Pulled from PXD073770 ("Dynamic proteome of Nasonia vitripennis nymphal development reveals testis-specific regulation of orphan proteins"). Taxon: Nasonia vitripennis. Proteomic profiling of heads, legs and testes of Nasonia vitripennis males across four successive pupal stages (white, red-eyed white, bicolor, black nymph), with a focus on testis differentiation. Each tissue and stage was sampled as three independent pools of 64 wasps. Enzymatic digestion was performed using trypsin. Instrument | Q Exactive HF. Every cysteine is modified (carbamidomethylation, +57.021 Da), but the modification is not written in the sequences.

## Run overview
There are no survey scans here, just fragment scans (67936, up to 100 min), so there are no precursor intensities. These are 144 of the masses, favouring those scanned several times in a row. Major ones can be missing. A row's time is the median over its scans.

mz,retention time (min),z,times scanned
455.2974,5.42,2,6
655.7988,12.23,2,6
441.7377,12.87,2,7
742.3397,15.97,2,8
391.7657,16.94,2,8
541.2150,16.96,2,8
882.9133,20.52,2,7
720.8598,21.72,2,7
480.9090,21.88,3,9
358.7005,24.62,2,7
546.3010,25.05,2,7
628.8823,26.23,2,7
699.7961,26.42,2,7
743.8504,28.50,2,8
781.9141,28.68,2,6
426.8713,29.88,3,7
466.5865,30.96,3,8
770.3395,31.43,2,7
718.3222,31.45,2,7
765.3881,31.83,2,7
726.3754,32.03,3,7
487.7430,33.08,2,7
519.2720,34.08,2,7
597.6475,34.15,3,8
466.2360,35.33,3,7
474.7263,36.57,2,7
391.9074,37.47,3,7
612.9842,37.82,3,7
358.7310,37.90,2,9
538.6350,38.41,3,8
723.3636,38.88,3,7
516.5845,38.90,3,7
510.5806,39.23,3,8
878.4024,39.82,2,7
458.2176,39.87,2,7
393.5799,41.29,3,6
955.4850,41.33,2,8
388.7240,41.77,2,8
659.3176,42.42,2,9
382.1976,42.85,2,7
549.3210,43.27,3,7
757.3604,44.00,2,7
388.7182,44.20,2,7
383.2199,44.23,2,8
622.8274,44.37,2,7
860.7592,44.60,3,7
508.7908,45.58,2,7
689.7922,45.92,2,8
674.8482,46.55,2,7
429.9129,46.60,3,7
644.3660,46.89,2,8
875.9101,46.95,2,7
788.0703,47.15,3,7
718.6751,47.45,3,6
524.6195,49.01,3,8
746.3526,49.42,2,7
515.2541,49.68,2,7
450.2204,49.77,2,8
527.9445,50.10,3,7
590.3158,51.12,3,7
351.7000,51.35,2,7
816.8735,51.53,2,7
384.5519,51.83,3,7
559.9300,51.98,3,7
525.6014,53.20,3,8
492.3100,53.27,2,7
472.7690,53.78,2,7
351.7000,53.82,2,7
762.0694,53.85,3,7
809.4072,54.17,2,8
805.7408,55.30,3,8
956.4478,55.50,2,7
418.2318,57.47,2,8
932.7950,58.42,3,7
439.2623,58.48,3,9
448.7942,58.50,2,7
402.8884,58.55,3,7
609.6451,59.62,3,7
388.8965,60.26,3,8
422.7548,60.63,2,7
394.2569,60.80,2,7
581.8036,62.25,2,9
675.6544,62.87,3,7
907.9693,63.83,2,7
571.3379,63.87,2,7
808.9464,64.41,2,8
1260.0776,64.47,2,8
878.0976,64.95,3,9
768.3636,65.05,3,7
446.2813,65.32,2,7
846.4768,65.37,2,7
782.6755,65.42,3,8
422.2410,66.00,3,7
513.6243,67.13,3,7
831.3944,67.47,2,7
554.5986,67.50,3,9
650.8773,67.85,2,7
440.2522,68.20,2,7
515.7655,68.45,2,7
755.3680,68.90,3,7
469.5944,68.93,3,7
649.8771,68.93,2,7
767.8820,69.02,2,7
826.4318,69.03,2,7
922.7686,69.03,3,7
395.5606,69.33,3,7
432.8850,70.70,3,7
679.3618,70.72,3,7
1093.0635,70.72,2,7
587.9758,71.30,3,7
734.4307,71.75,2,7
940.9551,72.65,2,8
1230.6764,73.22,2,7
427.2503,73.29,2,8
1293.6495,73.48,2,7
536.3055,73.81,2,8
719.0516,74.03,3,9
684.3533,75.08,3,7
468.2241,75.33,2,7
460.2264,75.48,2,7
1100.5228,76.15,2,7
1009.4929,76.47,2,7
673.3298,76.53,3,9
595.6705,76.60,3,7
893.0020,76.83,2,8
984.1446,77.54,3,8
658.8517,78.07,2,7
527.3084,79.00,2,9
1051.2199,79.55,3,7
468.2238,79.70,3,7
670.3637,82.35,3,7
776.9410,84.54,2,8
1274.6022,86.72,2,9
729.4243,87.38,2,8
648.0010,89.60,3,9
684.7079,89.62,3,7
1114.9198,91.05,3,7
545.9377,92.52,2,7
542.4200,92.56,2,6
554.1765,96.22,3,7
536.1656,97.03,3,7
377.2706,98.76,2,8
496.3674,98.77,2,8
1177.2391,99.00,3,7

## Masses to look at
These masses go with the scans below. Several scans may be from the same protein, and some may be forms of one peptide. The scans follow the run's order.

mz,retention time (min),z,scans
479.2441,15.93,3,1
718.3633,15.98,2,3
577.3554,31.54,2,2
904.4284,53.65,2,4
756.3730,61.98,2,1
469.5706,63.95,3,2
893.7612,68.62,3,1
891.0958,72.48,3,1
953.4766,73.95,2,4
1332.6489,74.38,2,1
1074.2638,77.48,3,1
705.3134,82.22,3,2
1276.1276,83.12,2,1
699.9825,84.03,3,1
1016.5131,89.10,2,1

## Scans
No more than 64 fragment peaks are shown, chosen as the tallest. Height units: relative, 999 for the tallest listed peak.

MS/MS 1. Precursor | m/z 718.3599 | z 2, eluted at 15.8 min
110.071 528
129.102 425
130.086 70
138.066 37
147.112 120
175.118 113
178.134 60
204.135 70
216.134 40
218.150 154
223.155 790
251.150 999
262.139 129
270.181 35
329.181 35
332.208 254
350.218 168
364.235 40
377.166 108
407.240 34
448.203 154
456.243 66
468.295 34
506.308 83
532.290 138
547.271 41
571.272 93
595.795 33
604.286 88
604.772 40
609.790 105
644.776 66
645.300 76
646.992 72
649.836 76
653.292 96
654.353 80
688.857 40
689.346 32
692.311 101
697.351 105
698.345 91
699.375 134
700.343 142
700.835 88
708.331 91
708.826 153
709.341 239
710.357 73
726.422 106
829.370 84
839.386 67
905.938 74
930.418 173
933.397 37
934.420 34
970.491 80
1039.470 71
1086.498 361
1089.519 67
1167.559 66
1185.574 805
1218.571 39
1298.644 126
Sequence: HLVGVTHTEDEAK
Certainty: 99%
Source protein: Cytochrome c1 (A0A7M7TDP1)
Fragment annotation: y1 = 147.112, y2 = 218.150, y6 = 692.311, y7 = 829.370, y8 = 930.418, y10 = 1086.498, y11 = 1185.574, y12 = 1298.644, y12(2+) = 649.836, b2 = 251.150, b3 = 350.218, b4 = 407.240, b5 = 506.308, b10 = 1089.519, b11 = 1218.571, b11(2+) = 609.790, b12(2+) = 645.300, y1-H2O = 129.102, y1-NH3 = 130.086, y3-H2O = 329.181, y11-H2O = 1167.559, b3-H2O = 332.208, a2 = 223.155, int LVG = 270.181, immonium H = 110.071

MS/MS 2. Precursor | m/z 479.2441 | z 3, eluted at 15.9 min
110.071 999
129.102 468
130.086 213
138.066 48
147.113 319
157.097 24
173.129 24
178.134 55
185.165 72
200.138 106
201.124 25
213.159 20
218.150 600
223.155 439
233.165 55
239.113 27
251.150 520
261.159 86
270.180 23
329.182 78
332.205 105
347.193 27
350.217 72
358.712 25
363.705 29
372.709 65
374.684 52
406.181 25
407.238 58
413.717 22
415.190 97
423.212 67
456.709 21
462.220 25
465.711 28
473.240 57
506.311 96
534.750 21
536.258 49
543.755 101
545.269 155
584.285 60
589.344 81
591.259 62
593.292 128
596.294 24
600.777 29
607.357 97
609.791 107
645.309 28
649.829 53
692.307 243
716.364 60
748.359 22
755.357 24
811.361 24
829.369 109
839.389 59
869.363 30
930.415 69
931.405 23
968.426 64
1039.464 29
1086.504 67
Same neutral mass as scan 1, at another charge and at about the same time. Recurring here: that scan's b12(2+), y1, y2, y6, y7, y8, y10 and y12(2+).
Sequence: HLVGVTHTEDEAK
Certainty: 99%
Source protein: Cytochrome c1 (A0A7M7TDP1)
Fragment annotation: y1 = 147.113, y2 = 218.150, y3 = 347.193, y4 = 462.220, y5 = 591.259, y6 = 692.307, y7 = 829.369, y7(2+) = 415.190, y8 = 930.415, y8(2+) = 465.711, y10 = 1086.504, y10(2+) = 543.755, y11(2+) = 593.292, y12(2+) = 649.829, b2 = 251.150, b3 = 350.217, b4 = 407.238, b5 = 506.311, b6 = 607.357, b7(2+) = 372.709, b10(2+) = 545.269, b11(2+) = 609.791, b12(2+) = 645.309, y1-H2O = 129.102, y1-NH3 = 130.086, y2-H2O = 200.138, y2-NH3 = 201.124, y3-H2O = 329.182, y7-H2O = 811.361, y7-H2O(2+) = 406.181, y8-H2O(2+) = 456.709, y10-H2O(2+) = 534.750, y11-H2O(2+) = 584.285, b3-H2O = 332.205, b6-H2O = 589.344, b7-H2O(2+) = 363.705, b10-H2O(2+) = 536.258, b11-H2O(2+) = 600.777, a2 = 223.155, parent-H2O(3+) = 473.240, int VG = 157.097, int LV-CO = 185.165, int LV = 213.159, int TH = 239.113, int LVG = 270.180, immonium H = 110.071

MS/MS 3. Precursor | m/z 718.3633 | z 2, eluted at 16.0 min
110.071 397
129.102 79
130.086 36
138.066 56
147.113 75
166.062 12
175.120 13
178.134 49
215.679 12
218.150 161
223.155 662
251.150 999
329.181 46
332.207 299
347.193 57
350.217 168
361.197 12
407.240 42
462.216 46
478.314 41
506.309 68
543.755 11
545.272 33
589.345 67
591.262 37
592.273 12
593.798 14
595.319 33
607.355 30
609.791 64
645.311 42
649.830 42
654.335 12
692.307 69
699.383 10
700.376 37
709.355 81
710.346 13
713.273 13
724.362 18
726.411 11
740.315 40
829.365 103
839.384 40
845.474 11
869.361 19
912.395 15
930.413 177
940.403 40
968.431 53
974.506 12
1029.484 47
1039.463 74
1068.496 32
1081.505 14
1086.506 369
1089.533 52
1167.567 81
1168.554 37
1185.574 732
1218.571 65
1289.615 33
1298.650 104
The same neutral mass as scan 2, at another charge and at about the same time. Recurring here: scan 2's y4, y5, y6, y7, y8, y10, y10(2+) and y12(2+).
Sequence: HLVGVTHTEDEAK
Certainty: 99%
Source protein: Cytochrome c1 (A0A7M7TDP1)
Fragment annotation: y1 = 147.113, y2 = 218.150, y3 = 347.193, y4 = 462.216, y5 = 591.262, y6 = 692.307, y7 = 829.365, y8 = 930.413, y9 = 1029.484, y10 = 1086.506, y10(2+) = 543.755, y11 = 1185.574, y12 = 1298.650, y12(2+) = 649.830, b2 = 251.150, b3 = 350.217, b4 = 407.240, b5 = 506.309, b6 = 607.355, b9 = 974.506, b10 = 1089.533, b10(2+) = 545.272, b11 = 1218.571, b11(2+) = 609.791, b12 = 1289.615, b12(2+) = 645.311, y1-H2O = 129.102, y1-NH3 = 130.086, y3-H2O = 329.181, y8-H2O = 912.395, y10-H2O = 1068.496, y11-H2O = 1167.567, y11-NH3 = 1168.554, b3-H2O = 332.207, b6-H2O = 589.345, b7-H2O = 726.411, a2 = 223.155, a5 = 478.314, parent-H2O(2+) = 709.355, immonium H = 110.071

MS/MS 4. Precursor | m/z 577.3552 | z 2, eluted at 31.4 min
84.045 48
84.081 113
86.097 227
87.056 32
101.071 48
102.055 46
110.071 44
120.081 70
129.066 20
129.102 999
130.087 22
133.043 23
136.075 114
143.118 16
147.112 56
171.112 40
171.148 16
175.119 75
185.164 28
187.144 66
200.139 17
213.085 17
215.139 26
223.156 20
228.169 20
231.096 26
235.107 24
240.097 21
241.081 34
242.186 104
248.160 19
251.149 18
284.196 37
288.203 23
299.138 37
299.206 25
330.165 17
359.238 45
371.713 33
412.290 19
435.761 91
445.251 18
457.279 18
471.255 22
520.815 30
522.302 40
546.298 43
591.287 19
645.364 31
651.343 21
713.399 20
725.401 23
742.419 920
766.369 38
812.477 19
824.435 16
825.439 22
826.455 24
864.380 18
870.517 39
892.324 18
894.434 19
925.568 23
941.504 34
Sequence: LGLKPVTGVNR
Certainty: 99%
Source protein: NAC-A/B domain-containing protein (100114855, A0A7M7G9L8)
Fragment annotation: y1 = 175.119, y4 = 445.251, y5 = 546.298, y6 = 645.364, y7 = 742.419, y7(2+) = 371.713, y8 = 870.517, y8(2+) = 435.761, y10(2+) = 520.815, b2 = 171.112, b3 = 284.196, b4 = 412.290, a2 = 143.118, int GLK = 299.206, immonium K-NH3 = 84.081, immonium L/I = 86.097, immonium N = 87.056
Looks chimeric with: EEQDEYALR (2+), giving y2 = 288.203, y3 = 359.238, y4 = 522.302, y5 = 651.343, y6 = 766.369, y7 = 894.434

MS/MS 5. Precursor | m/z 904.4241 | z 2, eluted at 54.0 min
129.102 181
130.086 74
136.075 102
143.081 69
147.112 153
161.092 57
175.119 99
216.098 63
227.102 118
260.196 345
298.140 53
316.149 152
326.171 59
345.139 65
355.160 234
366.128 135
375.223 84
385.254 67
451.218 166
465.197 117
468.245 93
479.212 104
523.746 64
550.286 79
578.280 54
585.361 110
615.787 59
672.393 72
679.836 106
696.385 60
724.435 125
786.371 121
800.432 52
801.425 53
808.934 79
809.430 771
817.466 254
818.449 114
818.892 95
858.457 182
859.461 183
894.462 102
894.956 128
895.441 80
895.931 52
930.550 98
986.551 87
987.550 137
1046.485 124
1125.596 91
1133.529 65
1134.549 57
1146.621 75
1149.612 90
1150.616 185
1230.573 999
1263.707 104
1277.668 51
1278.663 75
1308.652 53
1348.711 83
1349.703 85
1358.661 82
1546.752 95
Sequence: LSDYVPSPYPNEEAAR
Certainty: 90%
Source protein: Cytochrome c1 (A0A7M7TDP1)
Fragment annotation: y1 = 175.119, y7 = 786.371, y9 = 1046.485, y9(2+) = 523.746, y11 = 1230.573, y11(2+) = 615.787, b3 = 316.149, b4 = 479.212, b5 = 578.280, b3-H2O = 298.140, a4 = 451.218, a5 = 550.286, int SDY = 366.128, int SDYV = 465.197, immonium Y = 136.075
Looks chimeric with: STPEQLYKGESPLDLK (2+), giving y1 = 147.112, y2 = 260.196, y3 = 375.223, y5 = 585.361, y6 = 672.393, y8 = 858.457, y9 = 986.551, y10 = 1149.612

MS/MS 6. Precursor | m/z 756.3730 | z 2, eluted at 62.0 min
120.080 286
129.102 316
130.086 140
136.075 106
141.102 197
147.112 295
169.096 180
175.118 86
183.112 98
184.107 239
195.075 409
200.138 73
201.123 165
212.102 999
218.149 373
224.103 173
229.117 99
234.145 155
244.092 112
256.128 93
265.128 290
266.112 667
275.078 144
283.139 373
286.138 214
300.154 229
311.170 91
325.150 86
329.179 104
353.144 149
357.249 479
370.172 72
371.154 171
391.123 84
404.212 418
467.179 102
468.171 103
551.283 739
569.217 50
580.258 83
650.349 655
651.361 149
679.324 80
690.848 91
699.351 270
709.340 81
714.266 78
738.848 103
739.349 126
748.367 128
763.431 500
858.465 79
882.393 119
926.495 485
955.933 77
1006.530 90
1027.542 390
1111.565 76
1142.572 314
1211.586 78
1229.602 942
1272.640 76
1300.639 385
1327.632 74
Sequence: NPASDTYIVFGEAK
Certainty: 99%
Source protein: NAC-A/B domain-containing protein (100114855, A0A7M7G9L8)
Fragment annotation: y1 = 147.112, y2 = 218.149, y4 = 404.212, y5 = 551.283, y6 = 650.349, y7 = 763.431, y8 = 926.495, y9 = 1027.542, y10 = 1142.572, y11 = 1229.602, y12 = 1300.639, y13(2+) = 699.351, b2 = 212.102, b3 = 283.139, b4 = 370.172, y1-H2O = 129.102, y1-NH3 = 130.086, y2-H2O = 200.138, y2-NH3 = 201.123, y3-H2O = 329.179, y11-H2O = 1211.586, b2-NH3 = 195.075, b3-H2O = 265.128, b3-NH3 = 266.112, b4-NH3 = 353.144, b5-NH3 = 468.171, b6-NH3 = 569.217, a2 = 184.107, int PA-CO = 141.102, int PA = 169.096, int PAS = 256.128, int PASD = 371.154, int SDTY = 467.179, immonium F = 120.080, immonium Y = 136.075

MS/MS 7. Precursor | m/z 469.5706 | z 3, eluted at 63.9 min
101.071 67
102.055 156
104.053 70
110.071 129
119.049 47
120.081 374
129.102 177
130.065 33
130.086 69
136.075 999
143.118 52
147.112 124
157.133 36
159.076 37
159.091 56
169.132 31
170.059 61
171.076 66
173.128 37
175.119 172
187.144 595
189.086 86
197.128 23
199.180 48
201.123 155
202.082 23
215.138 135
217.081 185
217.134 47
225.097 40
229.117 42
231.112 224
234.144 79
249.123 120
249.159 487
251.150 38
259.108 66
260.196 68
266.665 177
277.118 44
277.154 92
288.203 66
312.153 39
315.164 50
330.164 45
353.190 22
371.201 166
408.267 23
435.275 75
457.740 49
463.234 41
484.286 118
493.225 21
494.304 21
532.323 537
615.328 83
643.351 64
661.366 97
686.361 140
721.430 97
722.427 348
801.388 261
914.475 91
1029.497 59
Sequence: YLTDIDAMLHSK
Certainty: 99%
Source protein: Uncharacterized protein (A0A7M7R1J0)
Fragment annotation: y1 = 147.112, y2 = 234.144, y3 = 371.201, y4 = 484.286, y5 = 615.328, y6 = 686.361, y7 = 801.388, y8 = 914.475, y8(2+) = 457.740, y9 = 1029.497, b2 = 277.154, b4 = 493.225, y1-H2O = 129.102, y1-NH3 = 130.086, y3-H2O = 353.190, a2 = 249.159, int LTD-H2O = 312.153, int LTD = 330.164, immonium M = 104.053, immonium H = 110.071, immonium Y = 136.075

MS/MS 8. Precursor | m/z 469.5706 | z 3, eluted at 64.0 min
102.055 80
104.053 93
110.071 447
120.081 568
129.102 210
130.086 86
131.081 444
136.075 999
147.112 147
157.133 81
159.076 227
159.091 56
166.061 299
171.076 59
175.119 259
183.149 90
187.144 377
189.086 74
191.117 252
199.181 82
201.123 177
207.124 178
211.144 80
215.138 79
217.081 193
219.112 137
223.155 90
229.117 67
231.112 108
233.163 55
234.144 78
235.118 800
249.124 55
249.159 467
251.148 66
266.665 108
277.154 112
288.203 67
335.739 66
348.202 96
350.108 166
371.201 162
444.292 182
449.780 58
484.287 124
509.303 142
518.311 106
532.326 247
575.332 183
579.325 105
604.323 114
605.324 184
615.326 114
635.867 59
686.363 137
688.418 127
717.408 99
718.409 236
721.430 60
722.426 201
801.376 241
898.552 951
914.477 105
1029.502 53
The same precursor as scan 7 and at about the same time. Recurring here: that scan's y1, y2, y3, y4, y5, y6, y8 and y9.
Sequence: YLTDIDAMLHSK
Certainty: 99%
Source protein: Uncharacterized protein (A0A7M7R1J0)
Fragment annotation: y1 = 147.112, y2 = 234.144, y3 = 371.201, y4 = 484.287, y5 = 615.326, y6 = 686.363, y8 = 914.477, y9 = 1029.502, b2 = 277.154, y1-H2O = 129.102, y1-NH3 = 130.086, a2 = 249.159, immonium M = 104.053, immonium H = 110.071, immonium Y = 136.075

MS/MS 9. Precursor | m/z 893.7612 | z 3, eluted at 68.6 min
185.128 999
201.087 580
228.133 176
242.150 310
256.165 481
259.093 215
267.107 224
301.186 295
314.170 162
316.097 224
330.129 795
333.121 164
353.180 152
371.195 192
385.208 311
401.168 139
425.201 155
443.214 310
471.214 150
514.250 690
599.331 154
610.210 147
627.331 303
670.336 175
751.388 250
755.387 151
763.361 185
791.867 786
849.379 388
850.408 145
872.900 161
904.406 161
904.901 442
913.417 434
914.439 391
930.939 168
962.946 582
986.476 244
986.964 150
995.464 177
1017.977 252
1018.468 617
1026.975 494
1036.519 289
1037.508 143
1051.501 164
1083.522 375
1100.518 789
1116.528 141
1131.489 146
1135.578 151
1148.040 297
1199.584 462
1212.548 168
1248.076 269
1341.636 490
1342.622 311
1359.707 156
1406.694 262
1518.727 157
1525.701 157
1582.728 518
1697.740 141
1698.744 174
Sequence: ALAEEIQVQDGPNDVGEYFM(+15.99)RPGK
Certainty: 99%
Source protein: Cytochrome c1 (A0A7M7TDP1)
Fragment annotation: y3 = 301.186, y6 = 751.388, y7 = 914.439, y9 = 1100.518, y10 = 1199.584, y13 = 1525.701, y13(2+) = 763.361, y14 = 1582.728, y14(2+) = 791.867, y15 = 1697.740, y15(2+) = 849.379, y16(2+) = 913.417, y17(2+) = 962.946, y18(2+) = 1026.975, y19(2+) = 1083.522, y20(2+) = 1148.040, y21(2+) = 1212.548, y22(2+) = 1248.076, b2 = 185.128, b3 = 256.165, b4 = 385.208, b5 = 514.250, b6 = 627.331, b7 = 755.387, y9-CH4SO = 1036.519, y14-CH4SO = 1518.727, y16-H2O(2+) = 904.406, y16-NH3(2+) = 904.901, y17-CH4SO(2+) = 930.939, y18-H2O(2+) = 1017.977, y18-NH3(2+) = 1018.468, int AE = 201.087, int QV = 228.133, int IQ = 242.150, int EE = 259.093, int LAE = 314.170, int AEE = 330.129, int DVGE = 401.168, int LAEE = 443.214, y15 isotope = 1698.744
Looks chimeric with: QGM(+15.99)LPLTFANASDYDK (2+), giving b3 = 333.121, y3 = 425.201, y10 = 1131.489, y12 = 1341.636

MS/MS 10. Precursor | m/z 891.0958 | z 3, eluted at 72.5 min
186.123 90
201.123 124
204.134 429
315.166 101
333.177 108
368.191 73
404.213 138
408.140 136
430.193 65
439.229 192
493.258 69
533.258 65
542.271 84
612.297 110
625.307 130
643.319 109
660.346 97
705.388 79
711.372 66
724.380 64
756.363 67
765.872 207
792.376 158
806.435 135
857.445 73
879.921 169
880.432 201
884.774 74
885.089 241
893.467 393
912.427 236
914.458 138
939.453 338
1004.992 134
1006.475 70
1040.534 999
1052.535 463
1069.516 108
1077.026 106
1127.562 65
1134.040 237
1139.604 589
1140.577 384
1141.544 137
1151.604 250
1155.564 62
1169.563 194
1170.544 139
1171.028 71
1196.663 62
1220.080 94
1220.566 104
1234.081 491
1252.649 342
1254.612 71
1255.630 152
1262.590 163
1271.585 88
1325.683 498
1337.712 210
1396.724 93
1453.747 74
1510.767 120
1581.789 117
Sequence: unknown
Several fragments fit a peptide of similar m/z: FRNLEHDLDNIREQVEEEAEGK (3+), giving y2 = 204.134, y3 = 333.177, y4 = 404.213, y5 = 533.258, b5 = 660.346, b7 = 912.427

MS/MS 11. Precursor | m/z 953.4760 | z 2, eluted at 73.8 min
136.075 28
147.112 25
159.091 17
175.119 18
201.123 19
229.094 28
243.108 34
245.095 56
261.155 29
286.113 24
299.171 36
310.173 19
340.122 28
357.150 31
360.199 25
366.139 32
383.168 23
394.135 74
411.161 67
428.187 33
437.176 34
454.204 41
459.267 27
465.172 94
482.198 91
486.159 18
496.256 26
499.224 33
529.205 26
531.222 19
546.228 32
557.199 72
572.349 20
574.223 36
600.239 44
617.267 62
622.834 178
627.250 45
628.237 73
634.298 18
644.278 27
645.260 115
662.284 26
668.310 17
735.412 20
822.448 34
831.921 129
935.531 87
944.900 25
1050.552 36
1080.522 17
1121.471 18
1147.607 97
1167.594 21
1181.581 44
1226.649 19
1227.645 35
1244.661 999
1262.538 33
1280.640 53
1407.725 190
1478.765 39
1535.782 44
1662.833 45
Sequence: AANNGAYPPDLSYIVNAR
Certainty: 99%
Source protein: Cytochrome c1 (A0A7M7TDP1)
Fragment annotation: y1 = 175.119, y3 = 360.199, y4 = 459.267, y5 = 572.349, y6 = 735.412, y7 = 822.448, y8 = 935.531, y9 = 1050.552, y10 = 1147.607, y11 = 1244.661, y11(2+) = 622.834, y12 = 1407.725, y13 = 1478.765, y14 = 1535.782, b5 = 428.187, b6 = 499.224, b7 = 662.284, y11-H2O = 1226.649, y11-NH3 = 1227.645, b5-NH3 = 411.161, b6-NH3 = 482.198, b7-H2O = 644.278, b7-NH3 = 645.260, int LS = 201.123, int NN = 229.094, int NGA = 243.108, int NNG = 286.113, int ANNG = 357.150, immonium Y = 136.075

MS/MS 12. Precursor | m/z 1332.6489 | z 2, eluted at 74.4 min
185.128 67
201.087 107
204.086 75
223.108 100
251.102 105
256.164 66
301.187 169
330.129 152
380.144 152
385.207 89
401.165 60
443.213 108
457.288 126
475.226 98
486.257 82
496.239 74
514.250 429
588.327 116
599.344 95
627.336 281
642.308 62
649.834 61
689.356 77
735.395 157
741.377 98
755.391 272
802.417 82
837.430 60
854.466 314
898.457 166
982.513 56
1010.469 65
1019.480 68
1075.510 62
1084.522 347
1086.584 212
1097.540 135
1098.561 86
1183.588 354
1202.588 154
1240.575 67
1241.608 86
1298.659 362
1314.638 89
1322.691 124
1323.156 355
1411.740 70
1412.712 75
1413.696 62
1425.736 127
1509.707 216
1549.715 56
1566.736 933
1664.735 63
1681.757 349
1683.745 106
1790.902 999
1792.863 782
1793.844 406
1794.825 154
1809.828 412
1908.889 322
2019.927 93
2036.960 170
Sequence: ALAEEIQVQDGPNDVGEYFMRPGK as its M+1 isotope
Certainty: 99%
Source protein: Cytochrome c1 (A0A7M7TDP1)
Fragment annotation: y3 = 301.187, y4 = 457.288, y5 = 588.327, y6 = 735.395, y7 = 898.457, y9 = 1084.522, y10 = 1183.588, y13 = 1509.707, y14 = 1566.736, y15 = 1681.757, y16 = 1809.828, y17 = 1908.889, y18 = 2036.960, y19(2+) = 1075.510, b2 = 185.128, b3 = 256.164, b4 = 385.207, b5 = 514.250, b6 = 627.336, b7 = 755.391, b8 = 854.466, b9 = 982.513, b10 = 1097.540, y8-NH3 = 1010.469, y14-NH3 = 1549.715, y15-NH3 = 1664.735, y18-NH3 = 2019.927, b5-H2O = 496.239, b8-NH3 = 837.430, a5 = 486.257, int AE = 201.087, int AEE = 330.129, int DVGE = 401.165, int LAEE = 443.213

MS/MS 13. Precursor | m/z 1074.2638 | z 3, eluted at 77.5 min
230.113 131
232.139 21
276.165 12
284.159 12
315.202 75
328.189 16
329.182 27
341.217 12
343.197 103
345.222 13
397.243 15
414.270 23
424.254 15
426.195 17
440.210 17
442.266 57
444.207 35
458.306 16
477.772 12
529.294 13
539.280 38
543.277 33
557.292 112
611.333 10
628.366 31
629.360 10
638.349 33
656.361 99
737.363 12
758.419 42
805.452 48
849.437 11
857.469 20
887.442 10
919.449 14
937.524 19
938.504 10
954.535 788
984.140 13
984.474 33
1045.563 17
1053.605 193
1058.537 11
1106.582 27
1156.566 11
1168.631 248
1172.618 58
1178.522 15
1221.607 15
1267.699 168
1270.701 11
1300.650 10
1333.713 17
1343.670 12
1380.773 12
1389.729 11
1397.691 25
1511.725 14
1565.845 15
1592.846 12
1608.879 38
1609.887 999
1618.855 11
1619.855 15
Sequence: SKNILFVINKPDVLKNPASDTYIVFGEAK
Certainty: 60%
Source protein: NAC-A/B domain-containing protein (100114855, A0A7M7G9L8), if the peptide is right
Fragment annotation: y12 = 1300.650, y13 = 1397.691, y14 = 1511.725, y3-H2O = 329.182, y25-H2O(2+) = 1380.773

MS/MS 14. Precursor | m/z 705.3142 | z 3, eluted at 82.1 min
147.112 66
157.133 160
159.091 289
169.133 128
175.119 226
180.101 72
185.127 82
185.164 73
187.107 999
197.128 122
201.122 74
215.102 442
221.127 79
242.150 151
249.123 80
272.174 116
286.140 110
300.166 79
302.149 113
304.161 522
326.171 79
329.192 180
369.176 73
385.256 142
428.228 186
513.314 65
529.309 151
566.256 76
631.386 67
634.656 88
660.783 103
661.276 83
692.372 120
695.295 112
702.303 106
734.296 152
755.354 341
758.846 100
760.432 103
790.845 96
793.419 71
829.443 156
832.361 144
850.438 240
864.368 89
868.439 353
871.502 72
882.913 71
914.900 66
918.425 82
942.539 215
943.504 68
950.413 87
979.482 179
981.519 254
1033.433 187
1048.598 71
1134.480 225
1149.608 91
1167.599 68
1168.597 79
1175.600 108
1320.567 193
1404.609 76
Sequence: DVATFLM(+15.99)WTSNHEFDER
Certainty: 99%
Source protein: Cytochrome c1 (A0A7M7TDP1)
Fragment annotation: y1 = 175.119, y2 = 304.161, y4 = 566.256, y5 = 695.295, y6 = 832.361, y8 = 1033.433, y9 = 1134.480, y10 = 1320.567, y10(2+) = 660.783, y11(2+) = 734.296, y12(2+) = 790.845, y13(2+) = 864.368, y14(2+) = 914.900, y15(2+) = 950.413, b2 = 215.102, b3 = 286.140, y11-CH4SO(2+) = 702.303, y12-CH4SO(2+) = 758.846, y15-CH4SO(2+) = 918.425, b4-H2O = 369.176, a2 = 187.107, int TF-CO = 221.127, int TF = 249.123, immonium W = 159.091

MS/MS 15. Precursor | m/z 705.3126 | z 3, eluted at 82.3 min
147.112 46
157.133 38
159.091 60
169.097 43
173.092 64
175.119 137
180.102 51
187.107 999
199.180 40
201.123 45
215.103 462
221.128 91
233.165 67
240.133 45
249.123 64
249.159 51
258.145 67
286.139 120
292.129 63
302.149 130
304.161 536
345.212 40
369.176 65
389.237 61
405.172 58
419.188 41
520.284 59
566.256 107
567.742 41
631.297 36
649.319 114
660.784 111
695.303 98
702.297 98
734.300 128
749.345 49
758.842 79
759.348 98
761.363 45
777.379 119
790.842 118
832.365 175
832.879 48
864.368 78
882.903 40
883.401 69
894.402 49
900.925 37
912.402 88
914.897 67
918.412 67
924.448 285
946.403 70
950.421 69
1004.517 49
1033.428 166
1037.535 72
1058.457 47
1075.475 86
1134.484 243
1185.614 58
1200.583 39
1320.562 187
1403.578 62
The same precursor as scan 14 and at about the same time. Recurring here: scan 14's y9, y10, y10(2+), y11(2+), y12(2+), y13(2+), y14(2+) and y15(2+).
Sequence: DVATFLM(+15.99)WTSNHEFDER
Certainty: 99%
Source protein: Cytochrome c1 (A0A7M7TDP1)
Fragment annotation: y1 = 175.119, y2 = 304.161, y3 = 419.188, y4 = 566.256, y5 = 695.303, y6 = 832.365, y7 = 946.403, y8 = 1033.428, y9 = 1134.484, y9(2+) = 567.742, y10 = 1320.562, y10(2+) = 660.784, y11(2+) = 734.300, y12(2+) = 790.842, y13(2+) = 864.368, y14(2+) = 914.897, y15(2+) = 950.421, b2 = 215.103, b3 = 286.139, y11-CH4SO(2+) = 702.297, y12-CH4SO(2+) = 758.842, y14-CH4SO(2+) = 882.903, b4-H2O = 369.176, a2 = 187.107, a3 = 258.145, int AT = 173.092, int TF-CO = 221.128, int TF = 249.123, immonium W = 159.091, y12-CH4SO(2+) isotope = 759.348, y14-CH4SO(2+) isotope = 883.401

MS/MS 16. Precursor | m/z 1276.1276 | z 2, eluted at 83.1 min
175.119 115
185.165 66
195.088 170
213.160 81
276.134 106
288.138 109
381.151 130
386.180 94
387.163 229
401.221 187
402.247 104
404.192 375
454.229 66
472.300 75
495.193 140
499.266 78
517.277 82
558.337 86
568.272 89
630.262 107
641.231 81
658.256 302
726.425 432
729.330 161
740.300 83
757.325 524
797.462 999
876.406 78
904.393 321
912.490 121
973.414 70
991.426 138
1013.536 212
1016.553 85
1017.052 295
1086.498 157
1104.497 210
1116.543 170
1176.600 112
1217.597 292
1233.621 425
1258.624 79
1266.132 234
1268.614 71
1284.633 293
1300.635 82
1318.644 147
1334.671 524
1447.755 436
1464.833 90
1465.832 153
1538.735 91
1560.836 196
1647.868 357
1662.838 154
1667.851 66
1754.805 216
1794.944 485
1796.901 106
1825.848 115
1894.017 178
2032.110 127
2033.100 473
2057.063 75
Sequence: HGGENYVFSLLTGYTDAPAGVNLR
Certainty: 99%
Source protein: Cytochrome c1 (A0A7M7TDP1)
Fragment annotation: y1 = 175.119, y3 = 402.247, y5 = 558.337, y7 = 726.425, y8 = 797.462, y9 = 912.490, y10 = 1013.536, y11 = 1176.600, y12 = 1233.621, y13 = 1334.671, y14 = 1447.755, y15 = 1560.836, y16 = 1647.868, y17 = 1794.944, y18 = 1894.017, y19 = 2057.063, b2 = 195.088, b4 = 381.151, b5 = 495.193, b6 = 658.256, b7 = 757.325, b8 = 904.393, b9 = 991.426, b11 = 1217.597, b12 = 1318.644, b14 = 1538.735, b16 = 1754.805, b17 = 1825.848, b6-NH3 = 641.231, b7-NH3 = 740.300, b9-H2O = 973.414, b10-H2O = 1086.498, b12-H2O = 1300.635, a6 = 630.262, a7 = 729.330

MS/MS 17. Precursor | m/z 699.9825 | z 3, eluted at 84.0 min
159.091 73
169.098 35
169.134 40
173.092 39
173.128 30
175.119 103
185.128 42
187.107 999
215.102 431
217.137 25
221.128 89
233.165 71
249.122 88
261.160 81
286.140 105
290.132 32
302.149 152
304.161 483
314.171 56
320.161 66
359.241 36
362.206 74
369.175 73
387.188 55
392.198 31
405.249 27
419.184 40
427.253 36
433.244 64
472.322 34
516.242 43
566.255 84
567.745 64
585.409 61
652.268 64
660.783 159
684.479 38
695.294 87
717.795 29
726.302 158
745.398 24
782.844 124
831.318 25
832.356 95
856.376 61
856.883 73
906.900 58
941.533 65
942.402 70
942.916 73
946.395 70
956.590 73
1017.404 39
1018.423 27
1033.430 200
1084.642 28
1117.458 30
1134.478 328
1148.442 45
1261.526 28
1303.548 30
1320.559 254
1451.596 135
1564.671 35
Against scan 15, the neutral mass is about 15.99 Da lighter. Shared peaks include that scan's y5, y6, y7, y8, y9, y9(2+), y10 and y10(2+). Shifted by that mass, divided by the ion's charge: scan 15's y11(2+) to 726.302, y12(2+) to 782.844, y13(2+) to 856.376, y14(2+) to 906.900.
Sequence: DVATFLMWTSNHEFDER
Certainty: 99%
Source protein: Cytochrome c1 (A0A7M7TDP1)
Fragment annotation: y1 = 175.119, y2 = 304.161, y3 = 419.184, y4 = 566.255, y5 = 695.294, y6 = 832.356, y7 = 946.395, y8 = 1033.430, y9 = 1134.478, y9(2+) = 567.745, y10 = 1320.559, y10(2+) = 660.783, y11 = 1451.596, y11(2+) = 726.302, y12 = 1564.671, y12(2+) = 782.844, y13(2+) = 856.376, y14(2+) = 906.900, b2 = 215.102, b3 = 286.140, b4 = 387.188, y9-NH3 = 1117.458, y10-NH3(2+) = 652.268, y11-NH3(2+) = 717.795, b4-H2O = 369.175, b5-H2O = 516.242, a2 = 187.107, int AT = 173.092, int TF-CO = 221.128, int FL-CO = 233.165, int TF = 249.122, int FL = 261.160, int ATF-H2O = 302.149, int ATF = 320.161, int TFL = 362.206, int FLM = 392.198, int ATFL = 433.244, immonium W = 159.091, y13(2+) isotope = 856.883

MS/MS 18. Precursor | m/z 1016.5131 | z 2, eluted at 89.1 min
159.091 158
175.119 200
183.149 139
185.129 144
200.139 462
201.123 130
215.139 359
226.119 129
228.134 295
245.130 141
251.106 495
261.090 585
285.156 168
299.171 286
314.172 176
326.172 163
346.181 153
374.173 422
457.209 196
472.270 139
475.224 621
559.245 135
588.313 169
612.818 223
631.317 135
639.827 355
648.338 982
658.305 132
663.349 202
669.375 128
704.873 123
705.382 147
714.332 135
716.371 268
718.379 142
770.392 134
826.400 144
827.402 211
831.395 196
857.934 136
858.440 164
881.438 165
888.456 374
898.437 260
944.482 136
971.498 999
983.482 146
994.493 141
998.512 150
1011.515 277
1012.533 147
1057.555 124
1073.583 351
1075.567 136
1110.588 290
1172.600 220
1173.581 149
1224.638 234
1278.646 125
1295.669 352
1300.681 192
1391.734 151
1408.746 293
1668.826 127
Sequence: ALKNNQNDIVNAIMELTM
Certainty: 99%
Source protein: NAC-A/B domain-containing protein (100114855, A0A7M7G9L8)
Fragment annotation: y2 = 251.106, b2 = 185.129, b6 = 669.375, b8 = 898.437, b9 = 1011.515, b10 = 1110.588, b11 = 1224.638, b11(2+) = 612.818, b12 = 1295.669, b12(2+) = 648.338, b13 = 1408.746, b13(2+) = 704.873, b14(2+) = 770.392, b15 = 1668.826, y3-H2O = 346.181, y4-H2O = 475.224, b9-NH3 = 994.493, b12-NH3 = 1278.646, b12-NH3(2+) = 639.827, b13-NH3 = 1391.734, b15-NH3(2+) = 826.400, int VNA = 285.156, int NAI = 299.171, int IME = 374.173

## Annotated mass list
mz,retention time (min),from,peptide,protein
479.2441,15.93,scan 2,HLVGVTHTEDEAK,Cytochrome c1 (A0A7M7TDP1)
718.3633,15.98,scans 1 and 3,HLVGVTHTEDEAK,Cytochrome c1 (A0A7M7TDP1)
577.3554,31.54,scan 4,LGLKPVTGVNR,NAC-A/B domain-containing protein (A0A7M7G9L8)
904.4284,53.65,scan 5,LSDYVPSPYPNEEAAR,Cytochrome c1 (A0A7M7TDP1)
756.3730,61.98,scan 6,NPASDTYIVFGEAK,NAC-A/B domain-containing protein (A0A7M7G9L8)
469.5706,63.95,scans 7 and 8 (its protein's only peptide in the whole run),YLTDIDAMLHSK,Uncharacterized protein (A0A7M7R1J0) (rests on one peptide)
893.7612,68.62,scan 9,ALAEEIQVQDGPNDVGEYFM(+15.99)RPGK,Cytochrome c1 (A0A7M7TDP1)
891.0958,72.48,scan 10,no label,-
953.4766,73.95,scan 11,AANNGAYPPDLSYIVNAR,Cytochrome c1 (A0A7M7TDP1)
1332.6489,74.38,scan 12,ALAEEIQVQDGPNDVGEYFMRPGK as its M+1 isotope,Cytochrome c1 (A0A7M7TDP1)
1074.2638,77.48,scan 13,SKNILFVINKPDVLKNPASDTYIVFGEAK (uncertain),"NAC-A/B domain-containing protein (A0A7M7G9L8), if the peptide is right"
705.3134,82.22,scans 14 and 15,DVATFLM(+15.99)WTSNHEFDER,Cytochrome c1 (A0A7M7TDP1)
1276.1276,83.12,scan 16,HGGENYVFSLLTGYTDAPAGVNLR,Cytochrome c1 (A0A7M7TDP1)
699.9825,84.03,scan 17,DVATFLMWTSNHEFDER,Cytochrome c1 (A0A7M7TDP1)
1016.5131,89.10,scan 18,ALKNNQNDIVNAIMELTM,NAC-A/B domain-containing protein (A0A7M7G9L8)

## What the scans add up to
- Scans 1, 2, 3, 5, 9, 11, 12, 14, 15, 16 and 17: 6 peptides of Cytochrome c1 (A0A7M7TDP1). These scans cover residues 115-209 and 250-266 of its 306 residues.
- Scans 4, 6 and 18: 3 peptides of NAC-A/B domain-containing protein (100114855, A0A7M7G9L8). These scans cover residues 78-88, 109-122 and 194-211 of its 211 residues. Scan 13 may belong here too.